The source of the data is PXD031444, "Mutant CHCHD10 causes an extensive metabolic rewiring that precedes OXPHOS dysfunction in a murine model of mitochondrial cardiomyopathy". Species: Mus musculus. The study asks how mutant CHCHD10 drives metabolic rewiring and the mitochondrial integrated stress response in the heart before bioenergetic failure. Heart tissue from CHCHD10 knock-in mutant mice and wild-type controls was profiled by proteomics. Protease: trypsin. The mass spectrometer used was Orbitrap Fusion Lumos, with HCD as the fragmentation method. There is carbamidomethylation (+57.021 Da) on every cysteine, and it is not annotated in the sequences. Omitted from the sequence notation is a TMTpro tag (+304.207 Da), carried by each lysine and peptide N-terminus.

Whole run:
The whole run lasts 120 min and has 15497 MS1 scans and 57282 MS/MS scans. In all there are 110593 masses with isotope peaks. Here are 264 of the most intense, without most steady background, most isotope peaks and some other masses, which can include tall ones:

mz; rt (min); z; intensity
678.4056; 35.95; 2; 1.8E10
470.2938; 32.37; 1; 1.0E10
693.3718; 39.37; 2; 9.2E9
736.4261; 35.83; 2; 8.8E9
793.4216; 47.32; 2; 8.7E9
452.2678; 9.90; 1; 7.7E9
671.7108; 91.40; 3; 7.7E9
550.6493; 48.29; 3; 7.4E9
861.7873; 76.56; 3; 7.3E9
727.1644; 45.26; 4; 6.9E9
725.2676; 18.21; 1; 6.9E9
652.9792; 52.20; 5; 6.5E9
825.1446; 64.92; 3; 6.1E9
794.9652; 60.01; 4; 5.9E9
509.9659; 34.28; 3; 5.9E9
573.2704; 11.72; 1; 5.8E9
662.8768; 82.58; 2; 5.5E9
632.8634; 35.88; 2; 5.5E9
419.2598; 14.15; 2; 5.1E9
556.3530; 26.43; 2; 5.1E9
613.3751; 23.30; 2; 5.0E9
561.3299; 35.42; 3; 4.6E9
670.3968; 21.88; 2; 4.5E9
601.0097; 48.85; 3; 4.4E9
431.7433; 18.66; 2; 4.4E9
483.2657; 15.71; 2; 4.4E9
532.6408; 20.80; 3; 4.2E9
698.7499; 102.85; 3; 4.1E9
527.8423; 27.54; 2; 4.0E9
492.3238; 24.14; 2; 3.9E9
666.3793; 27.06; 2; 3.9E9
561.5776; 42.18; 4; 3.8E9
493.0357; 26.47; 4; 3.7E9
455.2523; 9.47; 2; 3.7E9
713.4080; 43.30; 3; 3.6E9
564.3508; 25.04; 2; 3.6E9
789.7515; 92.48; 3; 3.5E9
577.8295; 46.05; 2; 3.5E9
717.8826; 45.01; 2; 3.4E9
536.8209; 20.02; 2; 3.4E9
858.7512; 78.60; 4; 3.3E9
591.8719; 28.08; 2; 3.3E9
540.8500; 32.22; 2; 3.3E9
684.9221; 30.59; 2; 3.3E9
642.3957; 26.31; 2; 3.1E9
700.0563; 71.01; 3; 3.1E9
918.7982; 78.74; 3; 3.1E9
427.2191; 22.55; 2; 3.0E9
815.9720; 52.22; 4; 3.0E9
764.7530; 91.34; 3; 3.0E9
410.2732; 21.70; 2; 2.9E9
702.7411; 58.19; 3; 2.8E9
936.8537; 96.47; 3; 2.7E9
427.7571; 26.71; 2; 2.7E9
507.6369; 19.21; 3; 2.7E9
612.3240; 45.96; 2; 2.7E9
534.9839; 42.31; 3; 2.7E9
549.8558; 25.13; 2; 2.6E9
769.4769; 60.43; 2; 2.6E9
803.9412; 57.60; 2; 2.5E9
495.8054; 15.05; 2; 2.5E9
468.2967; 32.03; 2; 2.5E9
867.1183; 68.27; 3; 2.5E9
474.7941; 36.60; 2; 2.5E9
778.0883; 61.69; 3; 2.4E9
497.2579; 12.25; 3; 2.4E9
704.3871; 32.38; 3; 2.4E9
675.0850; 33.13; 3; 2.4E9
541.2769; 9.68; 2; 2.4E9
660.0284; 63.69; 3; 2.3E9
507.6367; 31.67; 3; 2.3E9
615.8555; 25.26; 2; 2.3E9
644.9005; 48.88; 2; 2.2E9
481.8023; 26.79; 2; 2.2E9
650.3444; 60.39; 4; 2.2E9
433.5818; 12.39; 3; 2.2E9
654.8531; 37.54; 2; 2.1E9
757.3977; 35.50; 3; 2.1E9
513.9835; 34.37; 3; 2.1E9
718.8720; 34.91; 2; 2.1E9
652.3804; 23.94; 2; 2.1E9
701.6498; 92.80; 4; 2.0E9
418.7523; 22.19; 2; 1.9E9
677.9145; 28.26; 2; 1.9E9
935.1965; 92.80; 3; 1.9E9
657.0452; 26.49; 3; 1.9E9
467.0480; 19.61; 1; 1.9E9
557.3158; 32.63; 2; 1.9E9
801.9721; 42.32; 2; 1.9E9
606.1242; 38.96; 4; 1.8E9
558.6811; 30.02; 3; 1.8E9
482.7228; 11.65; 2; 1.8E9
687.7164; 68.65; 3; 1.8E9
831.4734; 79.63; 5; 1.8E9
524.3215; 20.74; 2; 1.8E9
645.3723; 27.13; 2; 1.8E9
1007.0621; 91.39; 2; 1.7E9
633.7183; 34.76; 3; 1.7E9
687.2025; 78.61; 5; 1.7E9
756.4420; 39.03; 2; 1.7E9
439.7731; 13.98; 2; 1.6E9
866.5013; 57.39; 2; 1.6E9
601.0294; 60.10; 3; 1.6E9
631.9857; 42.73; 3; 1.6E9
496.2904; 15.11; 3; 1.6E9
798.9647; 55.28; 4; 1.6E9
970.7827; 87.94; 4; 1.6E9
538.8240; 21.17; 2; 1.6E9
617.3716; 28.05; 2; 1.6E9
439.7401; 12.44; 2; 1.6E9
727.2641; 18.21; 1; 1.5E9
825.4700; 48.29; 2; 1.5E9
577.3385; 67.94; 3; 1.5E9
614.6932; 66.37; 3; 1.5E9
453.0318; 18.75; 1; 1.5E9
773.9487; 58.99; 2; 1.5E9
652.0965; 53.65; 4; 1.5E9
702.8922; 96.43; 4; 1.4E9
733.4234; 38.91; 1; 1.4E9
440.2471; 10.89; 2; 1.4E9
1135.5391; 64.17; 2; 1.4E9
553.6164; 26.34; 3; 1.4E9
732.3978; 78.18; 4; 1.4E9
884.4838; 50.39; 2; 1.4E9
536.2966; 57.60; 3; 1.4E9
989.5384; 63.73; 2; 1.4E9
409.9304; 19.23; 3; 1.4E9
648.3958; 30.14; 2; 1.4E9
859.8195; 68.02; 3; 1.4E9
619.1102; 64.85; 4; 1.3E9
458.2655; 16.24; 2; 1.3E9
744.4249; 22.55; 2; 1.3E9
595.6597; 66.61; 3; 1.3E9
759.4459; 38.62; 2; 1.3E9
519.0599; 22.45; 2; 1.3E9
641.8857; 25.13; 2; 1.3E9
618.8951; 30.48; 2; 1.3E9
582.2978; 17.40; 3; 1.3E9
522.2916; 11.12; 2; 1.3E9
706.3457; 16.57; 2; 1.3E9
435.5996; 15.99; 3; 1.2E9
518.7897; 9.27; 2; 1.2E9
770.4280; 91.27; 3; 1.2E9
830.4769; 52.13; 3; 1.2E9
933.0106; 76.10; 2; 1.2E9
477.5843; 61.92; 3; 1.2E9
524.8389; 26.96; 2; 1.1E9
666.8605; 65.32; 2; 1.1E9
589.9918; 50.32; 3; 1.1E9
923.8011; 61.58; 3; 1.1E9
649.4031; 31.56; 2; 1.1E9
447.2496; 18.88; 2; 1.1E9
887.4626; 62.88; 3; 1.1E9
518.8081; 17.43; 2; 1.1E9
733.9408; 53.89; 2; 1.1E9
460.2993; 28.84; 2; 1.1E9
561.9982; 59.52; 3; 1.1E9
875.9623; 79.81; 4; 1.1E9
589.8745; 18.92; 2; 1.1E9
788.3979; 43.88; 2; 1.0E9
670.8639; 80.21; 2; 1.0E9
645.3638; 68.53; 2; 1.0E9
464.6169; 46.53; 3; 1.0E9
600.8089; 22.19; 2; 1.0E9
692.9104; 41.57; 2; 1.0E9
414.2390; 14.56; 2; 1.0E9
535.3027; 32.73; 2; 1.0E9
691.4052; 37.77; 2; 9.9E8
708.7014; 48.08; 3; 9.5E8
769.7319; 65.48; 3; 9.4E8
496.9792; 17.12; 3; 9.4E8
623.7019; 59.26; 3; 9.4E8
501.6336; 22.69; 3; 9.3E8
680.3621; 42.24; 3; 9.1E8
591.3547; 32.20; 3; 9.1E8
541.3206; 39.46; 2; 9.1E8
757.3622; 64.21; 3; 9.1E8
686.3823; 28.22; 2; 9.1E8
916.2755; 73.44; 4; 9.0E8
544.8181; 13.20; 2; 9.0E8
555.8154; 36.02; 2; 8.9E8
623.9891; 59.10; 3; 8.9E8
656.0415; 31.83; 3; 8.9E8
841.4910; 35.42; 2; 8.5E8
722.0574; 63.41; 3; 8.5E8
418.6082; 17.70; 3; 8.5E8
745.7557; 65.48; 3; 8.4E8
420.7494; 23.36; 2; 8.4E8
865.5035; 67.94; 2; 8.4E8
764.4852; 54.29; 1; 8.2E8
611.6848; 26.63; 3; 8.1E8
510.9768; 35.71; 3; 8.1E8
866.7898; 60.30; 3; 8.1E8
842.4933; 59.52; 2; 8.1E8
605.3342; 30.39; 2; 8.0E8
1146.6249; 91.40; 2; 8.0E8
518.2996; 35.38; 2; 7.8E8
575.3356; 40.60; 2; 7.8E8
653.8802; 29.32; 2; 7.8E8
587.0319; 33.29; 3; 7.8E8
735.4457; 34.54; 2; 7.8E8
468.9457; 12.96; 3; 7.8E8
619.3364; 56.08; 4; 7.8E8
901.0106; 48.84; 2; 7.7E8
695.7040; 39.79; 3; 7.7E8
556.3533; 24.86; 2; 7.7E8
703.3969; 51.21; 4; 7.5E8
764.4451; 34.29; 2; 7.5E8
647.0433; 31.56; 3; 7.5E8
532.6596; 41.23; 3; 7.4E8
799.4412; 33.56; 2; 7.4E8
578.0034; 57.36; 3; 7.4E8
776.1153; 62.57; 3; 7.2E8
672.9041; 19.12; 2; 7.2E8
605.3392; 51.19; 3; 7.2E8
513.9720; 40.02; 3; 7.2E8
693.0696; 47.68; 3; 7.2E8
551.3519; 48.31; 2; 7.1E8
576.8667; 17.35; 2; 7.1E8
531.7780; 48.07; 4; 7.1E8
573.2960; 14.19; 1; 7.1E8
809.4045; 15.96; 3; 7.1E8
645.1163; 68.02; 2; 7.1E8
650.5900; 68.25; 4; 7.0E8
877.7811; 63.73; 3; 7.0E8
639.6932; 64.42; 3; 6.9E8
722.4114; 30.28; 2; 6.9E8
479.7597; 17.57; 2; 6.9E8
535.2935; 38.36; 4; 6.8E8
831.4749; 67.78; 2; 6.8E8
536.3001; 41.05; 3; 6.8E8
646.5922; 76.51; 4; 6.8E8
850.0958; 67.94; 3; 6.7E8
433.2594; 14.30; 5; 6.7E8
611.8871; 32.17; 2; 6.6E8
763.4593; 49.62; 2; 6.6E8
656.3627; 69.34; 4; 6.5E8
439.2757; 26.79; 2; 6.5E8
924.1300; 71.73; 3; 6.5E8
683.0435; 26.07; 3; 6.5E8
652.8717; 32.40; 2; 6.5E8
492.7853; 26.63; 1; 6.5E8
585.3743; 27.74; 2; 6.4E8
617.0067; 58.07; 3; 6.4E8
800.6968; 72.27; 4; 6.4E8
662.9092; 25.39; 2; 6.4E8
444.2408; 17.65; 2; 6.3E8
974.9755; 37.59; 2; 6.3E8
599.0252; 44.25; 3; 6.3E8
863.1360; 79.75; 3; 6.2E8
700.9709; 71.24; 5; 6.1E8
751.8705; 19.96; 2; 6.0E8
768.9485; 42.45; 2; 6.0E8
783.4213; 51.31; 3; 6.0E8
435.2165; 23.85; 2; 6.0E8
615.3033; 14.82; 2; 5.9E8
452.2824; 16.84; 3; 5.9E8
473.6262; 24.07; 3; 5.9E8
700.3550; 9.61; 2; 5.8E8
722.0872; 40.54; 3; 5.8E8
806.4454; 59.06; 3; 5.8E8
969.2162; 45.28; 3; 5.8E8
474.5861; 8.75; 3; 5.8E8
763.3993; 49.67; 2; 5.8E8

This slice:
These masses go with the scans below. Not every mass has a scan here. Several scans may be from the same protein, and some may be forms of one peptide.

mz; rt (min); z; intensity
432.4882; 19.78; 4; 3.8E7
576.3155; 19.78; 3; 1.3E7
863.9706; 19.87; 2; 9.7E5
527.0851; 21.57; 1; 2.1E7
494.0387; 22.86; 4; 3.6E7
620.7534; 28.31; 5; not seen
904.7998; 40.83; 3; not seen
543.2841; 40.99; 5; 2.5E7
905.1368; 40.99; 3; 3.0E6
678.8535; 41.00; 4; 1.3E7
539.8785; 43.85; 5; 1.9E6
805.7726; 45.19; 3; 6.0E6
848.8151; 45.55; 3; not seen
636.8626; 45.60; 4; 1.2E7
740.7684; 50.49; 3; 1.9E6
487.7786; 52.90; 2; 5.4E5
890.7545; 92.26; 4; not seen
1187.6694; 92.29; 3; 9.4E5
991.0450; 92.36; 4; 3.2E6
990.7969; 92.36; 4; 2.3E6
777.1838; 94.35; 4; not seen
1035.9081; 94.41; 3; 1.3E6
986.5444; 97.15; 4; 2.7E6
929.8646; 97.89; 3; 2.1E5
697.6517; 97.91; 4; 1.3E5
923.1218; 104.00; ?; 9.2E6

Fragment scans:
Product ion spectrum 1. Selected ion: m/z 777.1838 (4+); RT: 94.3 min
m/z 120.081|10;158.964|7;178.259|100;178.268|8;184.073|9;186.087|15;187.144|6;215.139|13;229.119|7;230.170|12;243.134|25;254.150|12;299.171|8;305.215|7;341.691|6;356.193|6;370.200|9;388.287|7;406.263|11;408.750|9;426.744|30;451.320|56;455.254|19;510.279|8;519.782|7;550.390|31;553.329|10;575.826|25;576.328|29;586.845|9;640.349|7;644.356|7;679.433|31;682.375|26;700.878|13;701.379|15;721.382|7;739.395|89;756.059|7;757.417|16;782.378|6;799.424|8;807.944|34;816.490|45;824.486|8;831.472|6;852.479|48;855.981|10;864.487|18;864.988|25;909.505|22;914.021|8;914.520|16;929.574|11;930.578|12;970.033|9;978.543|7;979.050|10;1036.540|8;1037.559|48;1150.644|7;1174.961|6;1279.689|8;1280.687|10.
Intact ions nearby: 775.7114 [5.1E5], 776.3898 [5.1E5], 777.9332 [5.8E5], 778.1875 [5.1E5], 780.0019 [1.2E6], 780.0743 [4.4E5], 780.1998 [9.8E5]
Ion assignments:
120.081 imm F
186.087 int(GQ)
187.144 int(LT-CO)
215.139 int(LT)
229.119 int(EV)
243.134 int(LE)
299.171 int(LGQ)
305.215 cleaved tag
356.193 int(NQI)
406.263 b1
408.750 y4++
451.320 y1
550.390 y2
553.329 b2
679.433 y3
682.375 b3
700.878 y9++
701.379 y9++ M+1
721.382 b4-H2O
739.395 b4
757.417 y10++
799.424 y11-NH3++
807.944 y11++
816.490 y4
824.486 a5
852.479 b5
855.981 y12-NH3++
864.487 y12++
864.988 y12++ M+1
909.505 b6
914.021 y13++
914.520 y13++ M+1
929.574 y5
930.578 y5 M+1
970.033 y14-NH3++
978.543 y14++
979.050 y14++ M+1
1037.559 b7
1150.644 b8
1279.689 b9
1280.687 b9 M+1
Sequence: TFEGLGQLEVLTLNDNQIHEVK (prob. 99%)
From: Insulin-like growth factor-binding protein complex acid labile subunit (Igfals, P70389)

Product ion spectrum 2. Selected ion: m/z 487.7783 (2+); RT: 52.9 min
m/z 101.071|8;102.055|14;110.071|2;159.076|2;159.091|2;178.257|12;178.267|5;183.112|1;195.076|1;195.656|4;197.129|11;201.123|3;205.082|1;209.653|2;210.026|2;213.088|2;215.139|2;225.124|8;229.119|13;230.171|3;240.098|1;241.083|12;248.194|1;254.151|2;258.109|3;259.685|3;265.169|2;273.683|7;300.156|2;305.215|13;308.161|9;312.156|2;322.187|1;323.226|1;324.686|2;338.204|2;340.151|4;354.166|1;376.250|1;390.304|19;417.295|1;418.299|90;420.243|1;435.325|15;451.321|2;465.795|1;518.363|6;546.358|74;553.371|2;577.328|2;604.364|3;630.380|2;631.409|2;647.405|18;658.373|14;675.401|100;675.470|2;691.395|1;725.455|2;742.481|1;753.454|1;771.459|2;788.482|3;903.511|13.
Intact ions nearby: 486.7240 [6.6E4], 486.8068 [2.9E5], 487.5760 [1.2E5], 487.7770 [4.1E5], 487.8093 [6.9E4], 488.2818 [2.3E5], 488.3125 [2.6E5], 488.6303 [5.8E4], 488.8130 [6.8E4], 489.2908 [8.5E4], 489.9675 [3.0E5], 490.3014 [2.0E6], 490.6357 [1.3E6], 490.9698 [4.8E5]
Ion assignments: no assignments
Sequence: none found

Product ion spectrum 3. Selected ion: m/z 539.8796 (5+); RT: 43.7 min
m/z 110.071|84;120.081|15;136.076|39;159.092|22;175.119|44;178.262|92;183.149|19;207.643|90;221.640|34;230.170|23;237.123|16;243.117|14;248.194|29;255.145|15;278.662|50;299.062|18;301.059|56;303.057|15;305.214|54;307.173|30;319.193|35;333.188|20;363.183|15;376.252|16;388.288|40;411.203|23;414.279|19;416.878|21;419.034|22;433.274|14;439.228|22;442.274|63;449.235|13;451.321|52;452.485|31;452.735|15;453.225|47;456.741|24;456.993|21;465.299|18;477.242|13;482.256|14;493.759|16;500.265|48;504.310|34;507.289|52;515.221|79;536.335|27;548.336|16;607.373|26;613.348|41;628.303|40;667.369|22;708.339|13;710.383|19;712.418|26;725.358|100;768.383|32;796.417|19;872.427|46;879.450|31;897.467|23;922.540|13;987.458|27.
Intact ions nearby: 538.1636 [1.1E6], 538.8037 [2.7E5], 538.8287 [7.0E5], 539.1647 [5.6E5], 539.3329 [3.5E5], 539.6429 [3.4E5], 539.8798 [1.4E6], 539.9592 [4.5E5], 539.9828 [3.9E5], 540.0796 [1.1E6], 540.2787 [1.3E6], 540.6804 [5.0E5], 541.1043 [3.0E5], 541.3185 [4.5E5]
Ion assignments:
110.071 imm H
120.081 imm F
159.092 imm W
175.119 y1
221.640 b1++
278.662 b2++
305.214 cleaved tag
307.173 b3++
363.183 y7++
414.279 a1
442.274 b1
477.242 b6++
515.221 y5
628.303 y6
725.358 y7
872.427 y8
987.458 y9
Sequence: HNGPENWHKDFPIAN(-nh3)GDR (prob. 70%)
From: Carbonic anhydrase 2 (Ca2, P00920), if the peptide is right

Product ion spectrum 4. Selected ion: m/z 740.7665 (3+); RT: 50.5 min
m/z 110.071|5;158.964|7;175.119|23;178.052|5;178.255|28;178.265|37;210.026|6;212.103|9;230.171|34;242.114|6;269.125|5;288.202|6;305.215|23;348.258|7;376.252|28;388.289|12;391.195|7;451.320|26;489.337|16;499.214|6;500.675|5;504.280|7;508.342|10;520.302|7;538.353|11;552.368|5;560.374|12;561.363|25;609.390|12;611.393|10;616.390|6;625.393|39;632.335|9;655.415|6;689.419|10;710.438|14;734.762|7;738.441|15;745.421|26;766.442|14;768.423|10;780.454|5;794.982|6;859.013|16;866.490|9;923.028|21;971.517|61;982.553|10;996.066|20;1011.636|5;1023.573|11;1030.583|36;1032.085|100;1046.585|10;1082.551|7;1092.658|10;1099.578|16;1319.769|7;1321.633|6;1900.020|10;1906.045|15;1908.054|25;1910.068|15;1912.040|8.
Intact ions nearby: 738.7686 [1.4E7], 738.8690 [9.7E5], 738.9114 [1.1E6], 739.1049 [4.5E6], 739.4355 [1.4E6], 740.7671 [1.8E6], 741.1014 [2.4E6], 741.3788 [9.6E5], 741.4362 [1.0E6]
Ion assignments:
175.119 y1
305.215 cleaved tag
348.258 a1
376.252 b1
391.195 y3
489.337 b2
504.280 y4
560.374 b3
561.363 b5++
616.390 b6-H2O++
625.393 b6++
632.335 y5
689.419 b4
734.762 prec-H2O+++
738.441 b8++
745.421 y6
766.442 y10++
794.982 b9++
859.013 b10++
866.490 y12++
923.028 y13++
971.517 y8
1082.551 y9-NH3
1099.578 y9
Sequence: ALAEKQPELQISER (prob. 99%)
From: Deoxynucleoside triphosphate triphosphohydrolase SAMHD1 (Samhd1, Q60710)

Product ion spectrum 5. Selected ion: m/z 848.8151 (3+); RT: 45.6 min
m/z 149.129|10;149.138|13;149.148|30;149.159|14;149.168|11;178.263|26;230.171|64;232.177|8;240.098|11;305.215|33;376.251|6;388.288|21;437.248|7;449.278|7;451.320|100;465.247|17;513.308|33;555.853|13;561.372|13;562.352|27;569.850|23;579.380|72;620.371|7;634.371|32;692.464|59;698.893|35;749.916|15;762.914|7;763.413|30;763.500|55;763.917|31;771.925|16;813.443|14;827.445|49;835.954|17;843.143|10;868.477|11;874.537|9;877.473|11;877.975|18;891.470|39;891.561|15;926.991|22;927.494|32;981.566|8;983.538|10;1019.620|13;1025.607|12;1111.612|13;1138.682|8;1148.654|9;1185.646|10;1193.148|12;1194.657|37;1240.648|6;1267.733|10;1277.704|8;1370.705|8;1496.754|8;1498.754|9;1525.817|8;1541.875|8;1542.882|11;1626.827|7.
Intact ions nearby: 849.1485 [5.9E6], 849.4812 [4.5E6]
Ion assignments:
305.215 cleaved tag
437.248 a1
449.278 b2++
451.320 y1
465.247 b1
513.308 b3++
561.372 y2-H2O
562.352 y2-NH3
569.850 b4++
579.380 y2
634.371 b5++
692.464 y3
698.893 b6++
763.413 b7++
763.500 y4
763.917 b7++ M+1
827.445 b8++
843.143 prec-NH3+++
874.537 y5-NH3
891.470 b9++
891.561 y5
926.991 b10++
927.494 b10++ M+1
983.538 b11++
1019.620 y6
1025.607 b3
1138.682 b4
1148.654 y7
1267.733 b5
1277.704 y8
1525.817 b7
Sequence: CKQLEEEQQALQK (prob. 99%)
From: Tropomyosin beta chain (Tpm2, P58774)

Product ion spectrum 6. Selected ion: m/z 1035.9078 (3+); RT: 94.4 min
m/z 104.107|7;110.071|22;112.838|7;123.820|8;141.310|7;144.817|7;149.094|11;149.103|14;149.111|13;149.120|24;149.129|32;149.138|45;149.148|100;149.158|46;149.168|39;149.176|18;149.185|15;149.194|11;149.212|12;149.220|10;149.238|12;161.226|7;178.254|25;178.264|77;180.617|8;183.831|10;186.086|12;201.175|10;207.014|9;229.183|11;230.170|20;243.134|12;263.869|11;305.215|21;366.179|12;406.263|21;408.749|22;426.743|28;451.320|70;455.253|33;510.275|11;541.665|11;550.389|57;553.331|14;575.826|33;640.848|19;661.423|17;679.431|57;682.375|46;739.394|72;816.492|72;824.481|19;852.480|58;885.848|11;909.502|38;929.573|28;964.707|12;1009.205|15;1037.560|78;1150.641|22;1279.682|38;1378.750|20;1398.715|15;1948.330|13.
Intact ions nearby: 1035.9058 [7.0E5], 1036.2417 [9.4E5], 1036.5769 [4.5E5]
The same neutral mass as scan 1, at another charge and at about the same time. Shared peaks include scan 1's b8, b9, y1, y2, y3, y4, y4++ and y5.
Ion assignments:
110.071 imm H
186.086 int(GQ)
243.134 int(LE)
305.215 cleaved tag
366.179 int(HEV)
406.263 b1
408.749 y4++
451.320 y1
550.389 y2
553.331 b2
661.423 y3-H2O
679.431 y3
682.375 b3
739.394 b4
816.492 y4
824.481 a5
852.480 b5
909.502 b6
929.573 y5
1037.560 b7
1150.641 b8
1279.682 b9
1378.750 b10
Sequence: TFEGLGQLEVLTLNDNQIHEVK (prob. 99%)
From: Insulin-like growth factor-binding protein complex acid labile subunit (Igfals, P70389)

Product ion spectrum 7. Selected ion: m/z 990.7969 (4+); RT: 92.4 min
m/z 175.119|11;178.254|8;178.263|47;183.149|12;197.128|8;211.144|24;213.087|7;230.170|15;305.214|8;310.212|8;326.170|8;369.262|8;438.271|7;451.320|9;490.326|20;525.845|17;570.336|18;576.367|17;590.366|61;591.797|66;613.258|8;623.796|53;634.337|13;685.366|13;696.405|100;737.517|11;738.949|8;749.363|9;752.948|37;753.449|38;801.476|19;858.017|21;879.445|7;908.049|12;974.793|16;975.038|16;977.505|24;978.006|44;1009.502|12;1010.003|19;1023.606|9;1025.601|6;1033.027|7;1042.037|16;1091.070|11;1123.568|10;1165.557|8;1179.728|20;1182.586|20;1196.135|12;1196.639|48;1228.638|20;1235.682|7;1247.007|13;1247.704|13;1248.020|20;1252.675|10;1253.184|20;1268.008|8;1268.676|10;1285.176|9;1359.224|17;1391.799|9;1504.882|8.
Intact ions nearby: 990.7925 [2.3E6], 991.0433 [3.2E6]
Ion assignments:
175.119 y1
305.214 cleaved tag
310.212 int(PLV)
326.170 int(PDL)
369.262 b1++
438.271 int(PLVQ)
490.326 b3++
525.845 b4++
570.336 y6-CH4SO
590.366 b5++
591.797 y11-CH4SO++
613.258 int(PERDD)
623.796 y11++
634.337 y6
685.366 y7-CH4SO
696.405 b7++
737.517 b1
749.363 y7
752.948 b8++
753.449 b8++ M+1
801.476 b9++
858.017 b10++
977.505 y18-CH4SO++
978.006 y18-CH4SO++ M+1
1009.502 y18++
1010.003 y18++ M+1
1179.728 b5
1182.586 y11-CH4SO
1391.799 b7
1504.882 b8
Sequence: KLEAEPDLPLVQPVFITVDPERDDVAAM(ox)AR at M+1 (prob. 60%); else KLEAEPDLPLVQ(deam)PVFITVDPERDDVAAM(ox)AR (prob. 25%)
From: Protein SCO2 homolog, mitochondrial (Sco2, Q8VCL2)

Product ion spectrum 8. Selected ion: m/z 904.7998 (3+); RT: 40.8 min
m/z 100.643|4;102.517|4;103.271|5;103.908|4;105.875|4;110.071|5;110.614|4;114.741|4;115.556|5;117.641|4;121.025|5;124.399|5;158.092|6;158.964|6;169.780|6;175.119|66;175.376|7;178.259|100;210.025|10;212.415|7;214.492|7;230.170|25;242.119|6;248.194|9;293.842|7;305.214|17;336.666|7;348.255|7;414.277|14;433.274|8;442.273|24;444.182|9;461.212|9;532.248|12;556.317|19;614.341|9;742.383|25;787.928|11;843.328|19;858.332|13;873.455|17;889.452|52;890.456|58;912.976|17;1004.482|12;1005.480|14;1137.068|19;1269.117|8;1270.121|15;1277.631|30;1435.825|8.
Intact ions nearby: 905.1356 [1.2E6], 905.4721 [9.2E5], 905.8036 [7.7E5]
Ion assignments:
110.071 imm H
158.092 y1-NH3
175.119 y1
305.214 cleaved tag
414.277 a1
442.273 b1
444.182 y4-NH3
461.212 y4
532.248 y5
556.317 b2
742.383 y7
889.452 y8
890.456 y8 M+1
1004.482 y9
1005.480 y9 M+1
Sequence: HNGPENWHKDFPIANGDR (prob. 90%)
From: Carbonic anhydrase 2 (Ca2, P00920)

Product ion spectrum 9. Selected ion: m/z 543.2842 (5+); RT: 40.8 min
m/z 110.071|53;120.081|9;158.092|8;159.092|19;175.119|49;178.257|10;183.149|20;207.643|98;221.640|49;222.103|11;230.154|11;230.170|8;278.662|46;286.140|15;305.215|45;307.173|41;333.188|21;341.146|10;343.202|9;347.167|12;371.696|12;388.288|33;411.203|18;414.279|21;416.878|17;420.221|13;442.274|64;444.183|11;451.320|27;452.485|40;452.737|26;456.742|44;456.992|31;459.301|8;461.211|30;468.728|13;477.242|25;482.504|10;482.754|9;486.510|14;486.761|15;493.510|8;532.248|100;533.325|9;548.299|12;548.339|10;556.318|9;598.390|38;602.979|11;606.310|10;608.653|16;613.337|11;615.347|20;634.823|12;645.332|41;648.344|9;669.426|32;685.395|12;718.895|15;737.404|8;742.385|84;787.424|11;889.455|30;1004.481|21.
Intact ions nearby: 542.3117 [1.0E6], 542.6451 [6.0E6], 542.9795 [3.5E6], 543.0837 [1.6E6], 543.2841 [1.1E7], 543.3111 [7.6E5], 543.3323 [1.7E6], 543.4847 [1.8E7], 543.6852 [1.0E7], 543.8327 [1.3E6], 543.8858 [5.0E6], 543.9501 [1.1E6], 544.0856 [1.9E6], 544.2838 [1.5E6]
Same neutral mass as scan 8, in a different charge state and at about the same time. Shared peaks include that scan's b1, b2, y1, y4, y5, y7, y8 and y9.
Ion assignments:
110.071 imm H
120.081 imm F
158.092 y1-NH3
159.092 imm W
175.119 y1
221.640 b1++
222.103 y4-H2O++
278.662 b2++
305.215 cleaved tag
307.173 b3++
341.146 int(PEN)
347.167 y3
371.696 y7++
414.279 a1
420.221 b5++
442.274 b1
444.183 y4-NH3
461.211 y4
468.728 b6-NH3++
477.242 b6++
532.248 y5
548.339 int(KD)
556.318 b2
608.653 b10+++
613.337 b3
645.332 y6
685.395 int(HKD)
718.895 y10++
742.385 y7
787.424 y11++
889.455 y8
1004.481 y9
Sequence: HNGPENWHKDFPIANGDR (prob. 99%)
From: Carbonic anhydrase 2 (Ca2, P00920)

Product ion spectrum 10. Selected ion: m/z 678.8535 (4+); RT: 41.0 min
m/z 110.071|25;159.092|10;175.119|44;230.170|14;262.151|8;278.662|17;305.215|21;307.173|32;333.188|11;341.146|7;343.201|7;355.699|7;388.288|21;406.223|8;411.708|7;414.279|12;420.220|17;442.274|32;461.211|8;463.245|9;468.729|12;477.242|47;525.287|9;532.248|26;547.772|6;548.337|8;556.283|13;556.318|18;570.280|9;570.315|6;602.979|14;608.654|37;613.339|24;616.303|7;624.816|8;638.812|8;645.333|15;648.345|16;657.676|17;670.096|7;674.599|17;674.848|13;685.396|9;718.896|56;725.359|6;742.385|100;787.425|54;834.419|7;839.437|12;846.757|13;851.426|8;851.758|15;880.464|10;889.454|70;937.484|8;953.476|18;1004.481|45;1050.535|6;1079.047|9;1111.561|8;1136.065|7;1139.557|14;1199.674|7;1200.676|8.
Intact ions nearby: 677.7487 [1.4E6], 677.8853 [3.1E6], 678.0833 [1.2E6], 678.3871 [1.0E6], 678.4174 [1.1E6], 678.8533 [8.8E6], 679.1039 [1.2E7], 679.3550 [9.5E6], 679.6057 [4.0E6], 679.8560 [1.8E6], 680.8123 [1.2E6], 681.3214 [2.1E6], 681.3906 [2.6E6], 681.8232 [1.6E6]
Same neutral mass as scan 9, in a different charge state and at about the same time. Recurring here: that scan's y4, y5, y6, y7, y8, y9, y10++ and y11++.
Ion assignments:
110.071 imm H
159.092 imm W
175.119 y1
278.662 b2++
305.215 cleaved tag
307.173 b3++
341.146 int(PEN)
355.699 b4++
411.708 b5-NH3++
414.279 a1
420.220 b5++
442.274 b1
461.211 y4
468.729 b6-NH3++
477.242 b6++
525.287 y11+++
532.248 y5
548.337 int(KD)
556.318 b2
570.280 b7++
570.315 b9+++
608.654 b10+++
613.339 b3
638.812 b8++
645.333 y6
657.676 b11+++
674.599 prec-NH3++++
674.848 prec-NH3++++ M+1
685.396 int(HKD)
718.896 y10++
725.359 y7-NH3
742.385 y7
787.425 y11++
839.437 b5
880.464 y12++
889.454 y8
937.484 y13++
953.476 b6
1004.481 y9
1050.535 y15++
1079.047 y16++
1111.561 a7
1136.065 y17++
1139.557 b7
Sequence: HNGPENWHKDFPIANGDR (prob. 99%)
From: Carbonic anhydrase 2 (Ca2, P00920)

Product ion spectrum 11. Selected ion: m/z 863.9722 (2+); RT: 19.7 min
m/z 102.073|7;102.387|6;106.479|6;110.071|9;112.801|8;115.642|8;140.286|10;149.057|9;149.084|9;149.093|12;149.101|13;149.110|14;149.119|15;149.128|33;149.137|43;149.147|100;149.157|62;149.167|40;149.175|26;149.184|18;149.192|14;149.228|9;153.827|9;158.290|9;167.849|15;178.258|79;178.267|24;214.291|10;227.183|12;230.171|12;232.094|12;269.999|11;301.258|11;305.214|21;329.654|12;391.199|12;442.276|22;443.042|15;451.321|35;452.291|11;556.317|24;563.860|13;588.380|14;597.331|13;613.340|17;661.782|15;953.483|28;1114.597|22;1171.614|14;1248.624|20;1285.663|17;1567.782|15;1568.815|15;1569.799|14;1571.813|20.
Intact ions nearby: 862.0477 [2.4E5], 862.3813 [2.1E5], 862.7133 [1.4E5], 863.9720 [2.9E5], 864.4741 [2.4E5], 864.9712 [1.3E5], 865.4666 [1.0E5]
Relative to scan 9, this peptide measures about 985.45 Da lighter. Recurring here: that scan's b1, b2 and b3.
Ion assignments:
110.071 imm H
305.214 cleaved tag
442.276 b1
451.321 y1
556.317 b2
588.380 y2
613.340 b3
953.483 b6
1114.597 y6
1171.614 y7
1285.663 y8
Sequence: HNGPENWHK (prob. 99%)
From: Carbonic anhydrase 2 (Ca2, P00920)

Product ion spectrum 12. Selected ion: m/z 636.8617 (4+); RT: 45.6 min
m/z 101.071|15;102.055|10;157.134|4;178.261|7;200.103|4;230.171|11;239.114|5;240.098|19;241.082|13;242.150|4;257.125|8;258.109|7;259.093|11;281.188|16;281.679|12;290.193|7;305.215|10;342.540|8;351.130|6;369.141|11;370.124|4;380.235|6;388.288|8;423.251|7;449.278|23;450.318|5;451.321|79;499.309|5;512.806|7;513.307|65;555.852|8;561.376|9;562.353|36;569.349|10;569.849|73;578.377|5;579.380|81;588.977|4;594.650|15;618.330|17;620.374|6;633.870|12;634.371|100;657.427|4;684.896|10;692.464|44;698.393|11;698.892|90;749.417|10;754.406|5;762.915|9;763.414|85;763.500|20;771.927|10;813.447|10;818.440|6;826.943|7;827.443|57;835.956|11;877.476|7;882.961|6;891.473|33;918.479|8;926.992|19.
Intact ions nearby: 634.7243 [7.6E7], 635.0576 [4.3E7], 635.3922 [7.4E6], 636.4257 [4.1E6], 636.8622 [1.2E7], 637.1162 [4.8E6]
Same neutral mass as scan 5, in a different charge state and at about the same time. The peaks in common include that scan's b7++, b8++, b9++, b10++, y1, y2, y3 and y4.
Ion assignments:
101.071 imm Q
102.055 imm E
200.103 int(QA)
240.098 int(EQ-H2O)
241.082 int(EE-H2O)
242.150 int(QL)
257.125 int(QQ)
258.109 int(EQ)
259.093 int(EE)
281.679 y2-NH3++
290.193 y2++
305.215 cleaved tag
449.278 b2++
451.321 y1
513.307 b3++
562.353 y2-NH3
569.849 b4++
579.380 y2
634.371 b5++
692.464 y3
698.892 b6++
754.406 b7-H2O++
763.414 b7++
763.500 y4
818.440 b8-H2O++
827.443 b8++
882.961 b9-NH3++
891.473 b9++
918.479 b10-NH3++
926.992 b10++
Sequence: CKQLEEEQQALQK (prob. 99%)
From: Tropomyosin beta chain (Tpm2, P58774)

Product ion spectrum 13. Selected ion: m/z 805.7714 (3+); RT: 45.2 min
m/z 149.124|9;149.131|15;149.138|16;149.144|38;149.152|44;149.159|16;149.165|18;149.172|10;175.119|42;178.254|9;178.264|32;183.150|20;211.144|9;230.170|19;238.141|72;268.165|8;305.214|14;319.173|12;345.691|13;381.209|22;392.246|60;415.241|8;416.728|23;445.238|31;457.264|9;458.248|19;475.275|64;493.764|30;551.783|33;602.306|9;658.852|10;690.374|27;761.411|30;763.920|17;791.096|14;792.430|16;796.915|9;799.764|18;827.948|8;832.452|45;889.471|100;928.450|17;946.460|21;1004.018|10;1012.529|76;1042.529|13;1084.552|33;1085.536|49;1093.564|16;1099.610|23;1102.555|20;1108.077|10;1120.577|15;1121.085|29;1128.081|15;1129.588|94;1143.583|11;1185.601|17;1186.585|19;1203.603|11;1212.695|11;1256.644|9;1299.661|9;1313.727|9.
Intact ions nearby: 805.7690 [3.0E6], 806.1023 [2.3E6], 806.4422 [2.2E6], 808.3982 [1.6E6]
Ion assignments:
175.119 y1
183.150 int(PL-CO)
211.144 int(PL)
238.141 y4++
268.165 int(GPL)
305.214 cleaved tag
392.246 b1
457.264 y4-H2O
458.248 y4-NH3
475.275 y4
551.783 y10++
602.306 y11++
658.852 y12++
690.374 b5
761.411 b6
763.920 y14++
792.430 y15++
799.764 prec-H2O+++
827.948 y16++
832.452 b7
889.471 b8
1004.018 y21-NH3++
1012.529 y21++
1084.552 y10-H2O
1085.536 y10-NH3
1099.610 b10
1102.555 y10
1121.085 b21++
1185.601 y11-H2O
1186.585 y11-NH3
1203.603 y11
1212.695 b11
1299.661 y12-NH3
1313.727 b12
Sequence: SPSGGAAGPLLTPSQSLDGSRR (prob. 90%)
From: BTB/POZ domain-containing protein KCTD12 (Kctd12, Q6WVG3)

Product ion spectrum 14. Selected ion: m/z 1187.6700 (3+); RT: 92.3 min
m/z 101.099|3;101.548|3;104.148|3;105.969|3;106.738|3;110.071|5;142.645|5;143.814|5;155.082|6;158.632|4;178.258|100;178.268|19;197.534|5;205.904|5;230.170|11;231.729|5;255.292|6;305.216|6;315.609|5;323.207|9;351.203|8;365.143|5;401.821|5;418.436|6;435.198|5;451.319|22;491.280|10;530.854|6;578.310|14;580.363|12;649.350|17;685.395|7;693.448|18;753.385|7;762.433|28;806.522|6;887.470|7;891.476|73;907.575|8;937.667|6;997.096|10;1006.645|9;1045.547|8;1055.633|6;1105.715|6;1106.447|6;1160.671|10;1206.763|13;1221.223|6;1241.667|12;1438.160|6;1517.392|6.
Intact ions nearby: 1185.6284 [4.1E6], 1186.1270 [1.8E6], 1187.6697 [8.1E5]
Ion assignments:
110.071 imm H
155.082 int(PG)
305.216 cleaved tag
351.203 int(PGPV)
451.319 y1
491.280 b2
578.310 b3
580.363 y2
649.350 b4
693.448 y3
762.433 b5
806.522 y4
891.476 b6
907.575 y5
1006.645 y6
1045.547 b8
1105.715 y7
1206.763 y8
1241.667 b10
Sequence: GESALEPGPVPETPAGGPVHAVTVVTLLEK at M+1 (prob. 99%)
From: Caveolae-associated protein 3 (Cavin3, Q91VJ2)

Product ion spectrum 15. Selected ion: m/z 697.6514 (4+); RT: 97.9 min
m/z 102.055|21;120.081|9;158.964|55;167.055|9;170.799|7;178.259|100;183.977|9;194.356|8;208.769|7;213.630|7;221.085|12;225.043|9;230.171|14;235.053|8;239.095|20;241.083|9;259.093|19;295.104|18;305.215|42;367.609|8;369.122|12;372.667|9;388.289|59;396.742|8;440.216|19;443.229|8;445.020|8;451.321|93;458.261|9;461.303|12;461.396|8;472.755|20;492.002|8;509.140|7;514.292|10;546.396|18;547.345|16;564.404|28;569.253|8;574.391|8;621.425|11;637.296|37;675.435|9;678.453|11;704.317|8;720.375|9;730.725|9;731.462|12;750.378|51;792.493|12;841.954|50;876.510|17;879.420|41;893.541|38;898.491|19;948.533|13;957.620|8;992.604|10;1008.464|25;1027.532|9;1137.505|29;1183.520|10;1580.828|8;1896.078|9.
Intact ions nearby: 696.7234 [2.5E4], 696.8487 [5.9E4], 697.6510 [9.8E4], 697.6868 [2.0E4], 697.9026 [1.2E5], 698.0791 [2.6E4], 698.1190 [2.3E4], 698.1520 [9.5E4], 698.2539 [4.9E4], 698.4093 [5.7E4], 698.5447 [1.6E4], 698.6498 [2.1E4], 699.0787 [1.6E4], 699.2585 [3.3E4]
Ion assignments:
102.055 imm E
305.215 cleaved tag
443.229 int(TNNL)
451.321 y1
546.396 y2-H2O
564.404 y2
637.296 b3
675.435 int(ELK)
678.453 y3
750.378 b4
792.493 y4
841.954 b9++
876.510 y5-NH3
879.420 b5
893.541 y5
898.491 b10++
992.604 y6
1008.464 b6
1137.505 b7
Sequence: CGDLEEELKIVTNNLK (prob. 99%)
From: Tropomyosin beta chain (Tpm2, P58774)

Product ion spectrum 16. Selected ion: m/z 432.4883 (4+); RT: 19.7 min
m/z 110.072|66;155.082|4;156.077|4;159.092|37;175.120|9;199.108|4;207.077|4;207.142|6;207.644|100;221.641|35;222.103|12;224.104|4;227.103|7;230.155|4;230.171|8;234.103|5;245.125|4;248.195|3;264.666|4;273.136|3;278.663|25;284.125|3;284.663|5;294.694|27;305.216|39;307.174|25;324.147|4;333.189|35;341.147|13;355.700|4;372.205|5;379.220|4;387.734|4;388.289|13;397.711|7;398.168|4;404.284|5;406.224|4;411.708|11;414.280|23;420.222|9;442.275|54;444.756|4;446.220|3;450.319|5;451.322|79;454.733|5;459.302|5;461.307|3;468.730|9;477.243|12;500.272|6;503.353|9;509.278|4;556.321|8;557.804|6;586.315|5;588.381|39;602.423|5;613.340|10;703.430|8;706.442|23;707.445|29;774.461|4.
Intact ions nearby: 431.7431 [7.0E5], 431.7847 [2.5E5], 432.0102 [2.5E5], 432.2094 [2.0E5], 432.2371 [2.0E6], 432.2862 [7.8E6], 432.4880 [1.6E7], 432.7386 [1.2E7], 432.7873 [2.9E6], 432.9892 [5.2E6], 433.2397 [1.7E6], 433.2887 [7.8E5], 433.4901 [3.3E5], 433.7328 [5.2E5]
Same neutral mass as scan 11, in a different charge state and at about the same time. The peaks in common include scan 11's b1, b2, b3, y1 and y2.
Ion assignments:
110.072 imm H
155.082 int(GP)
159.092 imm W
199.108 int(PE-CO)
221.641 b1++
227.103 int(PE)
278.663 b2++
284.125 int(GPE)
294.694 y2++
305.216 cleaved tag
307.174 b3++
324.147 int(WH)
341.147 int(PEN)
355.700 b4++
372.205 y6+++
379.220 y3-NH3++
387.734 y3++
398.168 int(NGPE)
411.708 b5-NH3++
414.280 a1
420.222 b5++
442.275 b1
444.756 y4++
451.322 y1
468.730 b6-NH3++
477.243 b6++
500.272 y5-H2O++
509.278 y5++
556.321 b2
557.804 y6++
586.315 y7++
588.381 y2
613.340 b3
774.461 y3
Sequence: HNGPENWHK (prob. 99%)
From: Carbonic anhydrase 2 (Ca2, P00920)

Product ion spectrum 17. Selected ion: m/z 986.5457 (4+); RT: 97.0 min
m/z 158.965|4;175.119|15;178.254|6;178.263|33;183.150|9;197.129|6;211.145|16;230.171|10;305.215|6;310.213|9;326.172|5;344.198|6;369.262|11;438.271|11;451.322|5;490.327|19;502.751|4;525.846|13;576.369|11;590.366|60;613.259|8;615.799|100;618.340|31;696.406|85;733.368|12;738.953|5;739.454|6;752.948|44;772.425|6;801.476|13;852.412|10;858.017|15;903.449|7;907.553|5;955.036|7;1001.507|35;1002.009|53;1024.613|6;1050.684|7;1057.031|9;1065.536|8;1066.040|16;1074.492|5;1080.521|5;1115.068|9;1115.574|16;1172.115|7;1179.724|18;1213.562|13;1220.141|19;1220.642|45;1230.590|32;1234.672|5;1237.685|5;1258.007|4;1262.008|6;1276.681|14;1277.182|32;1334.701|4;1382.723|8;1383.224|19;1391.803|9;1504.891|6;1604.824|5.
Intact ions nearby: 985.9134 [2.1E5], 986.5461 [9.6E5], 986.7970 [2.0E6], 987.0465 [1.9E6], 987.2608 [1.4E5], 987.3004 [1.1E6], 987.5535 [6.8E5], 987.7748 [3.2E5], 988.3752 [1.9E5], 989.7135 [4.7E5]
Ion assignments:
175.119 y1
183.150 int(LP-CO)
197.129 int(PV)
211.145 int(LP)
305.215 cleaved tag
310.213 int(PLV)
326.172 int(PDL)
344.198 int(PVF)
369.262 b1++
438.271 int(PLVQ)
490.327 b3++
502.751 y9++
525.846 b4++
590.366 b5++
613.259 int(PERDD)
615.799 y11++
618.340 y6
696.406 b7++
733.368 y7
752.948 b8++
801.476 b9++
858.017 b10++
903.449 y16++
907.553 b11++
1001.507 y18++
1002.009 y18++ M+1
1050.684 b4
1057.031 y19-NH3++
1065.536 y19++
1066.040 y19++ M+1
1115.068 y20++
1115.574 y20++ M+1
1179.724 b5
1213.562 y11-NH3
1220.141 y22++
1220.642 y22++ M+1
1230.590 y11
1276.681 y23++
1277.182 y23++ M+1
1382.723 y25++
1383.224 y25++ M+1
1391.803 b7
1504.891 b8
Sequence: KLEAEPDLPLVQPVFITVDPERDDVAAMAR (prob. 99%)
From: Protein SCO2 homolog, mitochondrial (Sco2, Q8VCL2)

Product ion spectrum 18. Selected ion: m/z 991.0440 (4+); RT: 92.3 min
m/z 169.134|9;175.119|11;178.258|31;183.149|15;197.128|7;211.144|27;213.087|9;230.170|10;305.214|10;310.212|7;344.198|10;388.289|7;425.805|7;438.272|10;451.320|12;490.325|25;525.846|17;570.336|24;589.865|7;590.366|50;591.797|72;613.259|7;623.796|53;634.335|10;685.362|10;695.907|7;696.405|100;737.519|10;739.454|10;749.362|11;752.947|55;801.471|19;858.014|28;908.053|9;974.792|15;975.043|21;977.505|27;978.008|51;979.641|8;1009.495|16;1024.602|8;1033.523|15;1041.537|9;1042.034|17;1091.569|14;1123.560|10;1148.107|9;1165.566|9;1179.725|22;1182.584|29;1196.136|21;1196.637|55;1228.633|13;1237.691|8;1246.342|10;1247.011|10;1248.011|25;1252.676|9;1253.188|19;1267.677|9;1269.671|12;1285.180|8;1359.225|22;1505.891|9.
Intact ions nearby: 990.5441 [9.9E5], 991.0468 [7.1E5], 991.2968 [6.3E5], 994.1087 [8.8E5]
Ion assignments:
175.119 y1
305.214 cleaved tag
310.212 int(PLV)
344.198 int(PVF)
425.805 b2++
490.325 b3++
525.846 b4++
570.336 y6-CH4SO
590.366 b5++
591.797 y11-CH4SO++
613.259 int(PERDD)
623.796 y11++
634.335 y6
685.362 y7-CH4SO
696.405 b7++
737.519 b1
749.362 y7
752.947 b8++
801.471 b9++
858.014 b10++
974.792 prec-CH4SO++++
975.043 prec-CH4SO++++ M+1
977.505 y18-CH4SO++
978.008 y18-CH4SO++ M+1
979.641 b3
1009.495 y18++
1123.560 y20++
1179.725 b5
1182.584 y11-CH4SO
1196.637 y22-CH4SO++
1228.633 y22++
1285.180 y23++
Sequence: KLEAEPDLPLVQ(deam)PVFITVDPERDDVAAM(ox)AR at M+1 (prob. 65%); else KLEAEPDLPLVQPVFITVDPERDDVAAM(ox)AR at M+2 (prob. 25%)
From: Protein SCO2 homolog, mitochondrial (Sco2, Q8VCL2)

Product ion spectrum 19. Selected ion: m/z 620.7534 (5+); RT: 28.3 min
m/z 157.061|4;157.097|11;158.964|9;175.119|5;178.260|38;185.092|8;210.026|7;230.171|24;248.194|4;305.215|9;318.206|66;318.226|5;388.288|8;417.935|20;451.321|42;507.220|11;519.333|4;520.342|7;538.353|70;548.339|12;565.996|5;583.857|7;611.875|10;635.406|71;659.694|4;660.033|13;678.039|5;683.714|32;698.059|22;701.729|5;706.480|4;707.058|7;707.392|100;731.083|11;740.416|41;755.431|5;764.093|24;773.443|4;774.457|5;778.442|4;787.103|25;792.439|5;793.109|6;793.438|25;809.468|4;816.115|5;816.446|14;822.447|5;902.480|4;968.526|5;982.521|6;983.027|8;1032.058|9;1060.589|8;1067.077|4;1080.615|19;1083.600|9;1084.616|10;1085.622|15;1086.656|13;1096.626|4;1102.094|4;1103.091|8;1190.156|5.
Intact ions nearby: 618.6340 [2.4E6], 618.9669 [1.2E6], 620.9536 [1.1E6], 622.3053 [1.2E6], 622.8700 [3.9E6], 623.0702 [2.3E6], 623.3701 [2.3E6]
Ion assignments:
157.097 int(SP-CO)
185.092 int(SP)
305.215 cleaved tag
318.206 y3++
451.321 y1
519.333 b5++
520.342 a3
538.353 y2
548.339 b3
583.857 b6++
635.406 y3
660.033 b14+++
683.714 b15+++
707.392 b16+++
740.416 b17+++
764.093 b18+++
792.439 y5-NH3
793.109 b19+++
793.438 b19+++ M+1
809.468 y5
1060.589 b16++
Sequence: TAAKGEATAERPGEAAVASSPSK at M+1 (prob. 99%)
From: Myristoylated alanine-rich C-kinase substrate (Marcks, P26645)

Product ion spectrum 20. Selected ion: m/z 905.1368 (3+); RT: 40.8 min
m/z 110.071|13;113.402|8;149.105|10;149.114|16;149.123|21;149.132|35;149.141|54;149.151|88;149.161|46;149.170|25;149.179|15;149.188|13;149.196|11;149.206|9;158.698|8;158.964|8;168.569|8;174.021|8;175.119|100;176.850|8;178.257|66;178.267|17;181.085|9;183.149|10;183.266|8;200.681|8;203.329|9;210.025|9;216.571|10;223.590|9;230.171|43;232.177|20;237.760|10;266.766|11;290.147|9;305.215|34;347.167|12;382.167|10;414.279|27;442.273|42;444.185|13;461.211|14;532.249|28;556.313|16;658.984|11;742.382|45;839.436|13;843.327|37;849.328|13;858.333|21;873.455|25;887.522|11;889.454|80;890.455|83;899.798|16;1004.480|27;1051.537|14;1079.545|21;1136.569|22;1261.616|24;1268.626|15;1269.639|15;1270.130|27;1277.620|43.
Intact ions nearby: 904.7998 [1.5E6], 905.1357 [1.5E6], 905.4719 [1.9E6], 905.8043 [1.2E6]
Ion assignments:
110.071 imm H
175.119 y1
290.147 y2
305.215 cleaved tag
347.167 y3
414.279 a1
442.273 b1
444.185 y4-NH3
461.211 y4
532.249 y5
556.313 b2
742.382 y7
839.436 b5
889.454 y8
890.455 y8 M+1
1004.480 y9
1269.639 b17++
1270.130 b17++ M+1
Sequence: HNGPENWHKDFPIANGDR at M+1 (prob. 95%)
From: Carbonic anhydrase 2 (Ca2, P00920)

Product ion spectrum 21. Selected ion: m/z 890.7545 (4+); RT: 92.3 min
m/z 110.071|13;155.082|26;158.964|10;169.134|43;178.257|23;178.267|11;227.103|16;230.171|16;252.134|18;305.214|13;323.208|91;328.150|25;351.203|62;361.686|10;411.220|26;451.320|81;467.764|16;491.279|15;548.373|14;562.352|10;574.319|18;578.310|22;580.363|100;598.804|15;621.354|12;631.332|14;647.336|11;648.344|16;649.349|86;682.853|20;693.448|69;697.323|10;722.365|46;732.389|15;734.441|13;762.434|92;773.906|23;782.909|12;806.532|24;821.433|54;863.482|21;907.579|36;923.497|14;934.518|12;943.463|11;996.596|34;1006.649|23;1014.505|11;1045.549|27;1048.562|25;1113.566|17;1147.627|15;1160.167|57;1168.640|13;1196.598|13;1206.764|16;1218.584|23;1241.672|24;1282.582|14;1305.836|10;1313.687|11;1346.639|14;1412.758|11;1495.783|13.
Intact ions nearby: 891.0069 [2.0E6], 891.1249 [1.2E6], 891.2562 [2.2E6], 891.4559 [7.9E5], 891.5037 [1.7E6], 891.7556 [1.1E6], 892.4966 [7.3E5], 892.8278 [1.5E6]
Ion assignments:
110.071 imm H
155.082 int(PG)
227.103 int(EP)
252.134 int(PGP)
305.214 cleaved tag
328.150 int(PET)
351.203 int(PGPV)
451.320 y1
491.279 b2
562.352 y2-H2O
578.310 b3
580.363 y2
621.354 a4
631.332 b4-H2O
649.349 b4
693.448 y3
734.441 a5
762.434 b5
806.532 y4
907.579 y5
996.596 y17++
1006.649 y6
1045.549 b8
1160.167 y20++
1206.764 y8
1241.672 b10
1305.836 y9
Sequence: GESALEPGPVPETPAGGPVHAVTVVTLLEK (prob. 99%)
From: Caveolae-associated protein 3 (Cavin3, Q91VJ2)

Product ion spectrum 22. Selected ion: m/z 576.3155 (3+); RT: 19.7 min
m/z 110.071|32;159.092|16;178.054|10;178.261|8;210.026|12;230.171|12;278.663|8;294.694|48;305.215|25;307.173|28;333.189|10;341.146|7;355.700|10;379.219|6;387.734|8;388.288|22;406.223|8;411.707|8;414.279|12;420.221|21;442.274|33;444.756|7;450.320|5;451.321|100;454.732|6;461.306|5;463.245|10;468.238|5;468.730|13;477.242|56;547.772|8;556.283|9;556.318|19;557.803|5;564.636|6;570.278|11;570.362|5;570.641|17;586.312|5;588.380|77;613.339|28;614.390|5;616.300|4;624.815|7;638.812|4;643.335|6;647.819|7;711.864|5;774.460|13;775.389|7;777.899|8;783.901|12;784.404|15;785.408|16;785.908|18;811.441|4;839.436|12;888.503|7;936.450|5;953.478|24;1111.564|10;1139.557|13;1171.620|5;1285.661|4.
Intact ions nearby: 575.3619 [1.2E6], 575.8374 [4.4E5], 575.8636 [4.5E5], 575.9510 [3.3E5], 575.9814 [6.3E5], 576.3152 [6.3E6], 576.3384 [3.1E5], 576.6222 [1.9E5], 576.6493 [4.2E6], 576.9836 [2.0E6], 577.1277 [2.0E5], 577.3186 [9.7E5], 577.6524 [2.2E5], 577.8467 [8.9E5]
Same neutral mass as scan 16, in a different charge state and at about the same time. Recurring here: that scan's y1, y2, y2++, y3, y3++, y4++, y6++ and y7++.
Ion assignments:
110.071 imm H
159.092 imm W
278.663 b2++
294.694 y2++
305.215 cleaved tag
307.173 b3++
341.146 int(PEN)
355.700 b4++
379.219 y3-NH3++
387.734 y3++
411.707 b5-NH3++
414.279 a1
420.221 b5++
442.274 b1
444.756 y4++
451.321 y1
468.238 b6-H2O++
468.730 b6-NH3++
477.242 b6++
556.318 b2
557.803 y6++
570.278 b7++
570.641 prec-NH3+++
586.312 y7++
588.380 y2
613.339 b3
638.812 b8++
643.335 y8++
774.460 y3
811.441 a5
839.436 b5
888.503 y4
936.450 b6-NH3
953.478 b6
1111.564 a7
1139.557 b7
1171.620 y7
1285.661 y8
Sequence: HNGPENWHK (prob. 99%)
From: Carbonic anhydrase 2 (Ca2, P00920)

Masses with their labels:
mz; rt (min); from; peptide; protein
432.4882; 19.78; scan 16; HNGPENWHK; Ca2
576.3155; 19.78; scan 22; HNGPENWHK; Ca2
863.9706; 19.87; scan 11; HNGPENWHK; Ca2
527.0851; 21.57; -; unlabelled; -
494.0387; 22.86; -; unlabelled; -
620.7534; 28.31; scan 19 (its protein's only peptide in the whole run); TAAKGEATAERPGEAAVASSPSK at M+1; Marcks (rests on one peptide)
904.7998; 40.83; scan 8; HNGPENWHKDFPIANGDR; Ca2
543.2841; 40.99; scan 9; HNGPENWHKDFPIANGDR; Ca2
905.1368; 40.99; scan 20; HNGPENWHKDFPIANGDR at M+1; Ca2
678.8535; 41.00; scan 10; HNGPENWHKDFPIANGDR; Ca2
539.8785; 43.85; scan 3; HNGPENWHKDFPIAN(-nh3)GDR (uncertain); Ca2, if the peptide is right
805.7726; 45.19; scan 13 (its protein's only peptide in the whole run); SPSGGAAGPLLTPSQSLDGSRR; Kctd12 (rests on one peptide)
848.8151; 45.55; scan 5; CKQLEEEQQALQK; Tpm2
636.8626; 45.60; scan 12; CKQLEEEQQALQK; Tpm2
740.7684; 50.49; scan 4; ALAEKQPELQISER; Samhd1
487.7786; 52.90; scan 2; unlabelled; -
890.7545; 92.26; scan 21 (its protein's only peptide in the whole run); GESALEPGPVPETPAGGPVHAVTVVTLLEK; Cavin3 (rests on one peptide)
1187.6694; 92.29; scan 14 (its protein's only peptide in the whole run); GESALEPGPVPETPAGGPVHAVTVVTLLEK at M+1; Cavin3 (rests on one peptide)
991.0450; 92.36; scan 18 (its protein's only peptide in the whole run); KLEAEPDLPLVQ(deam)PVFITVDPERDDVAAM(ox)AR at M+1 (uncertain); Sco2 (rests on one peptide)
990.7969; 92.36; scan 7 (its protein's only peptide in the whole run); KLEAEPDLPLVQPVFITVDPERDDVAAM(ox)AR at M+1 (uncertain); Sco2 (rests on one peptide)
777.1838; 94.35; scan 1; TFEGLGQLEVLTLNDNQIHEVK; Igfals
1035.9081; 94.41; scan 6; TFEGLGQLEVLTLNDNQIHEVK; Igfals
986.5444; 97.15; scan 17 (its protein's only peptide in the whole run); KLEAEPDLPLVQPVFITVDPERDDVAAMAR; Sco2 (rests on one peptide)
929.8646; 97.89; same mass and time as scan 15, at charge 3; CGDLEEELKIVTNNLK; Tpm2
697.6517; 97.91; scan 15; CGDLEEELKIVTNNLK; Tpm2
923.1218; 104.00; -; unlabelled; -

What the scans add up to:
- Scans 5, 12 and 15: 2 peptides of Tropomyosin beta chain (Tpm2, P58774). These scans cover residues 36-48 and 190-205 of its 284 residues.
- Scans 8, 9, 10, 11, 16, 20 and 22: 2 peptides of Carbonic anhydrase 2 (Ca2, P00920). These scans cover residues 10-27 of its 260 residues. Scan 3 may belong here too.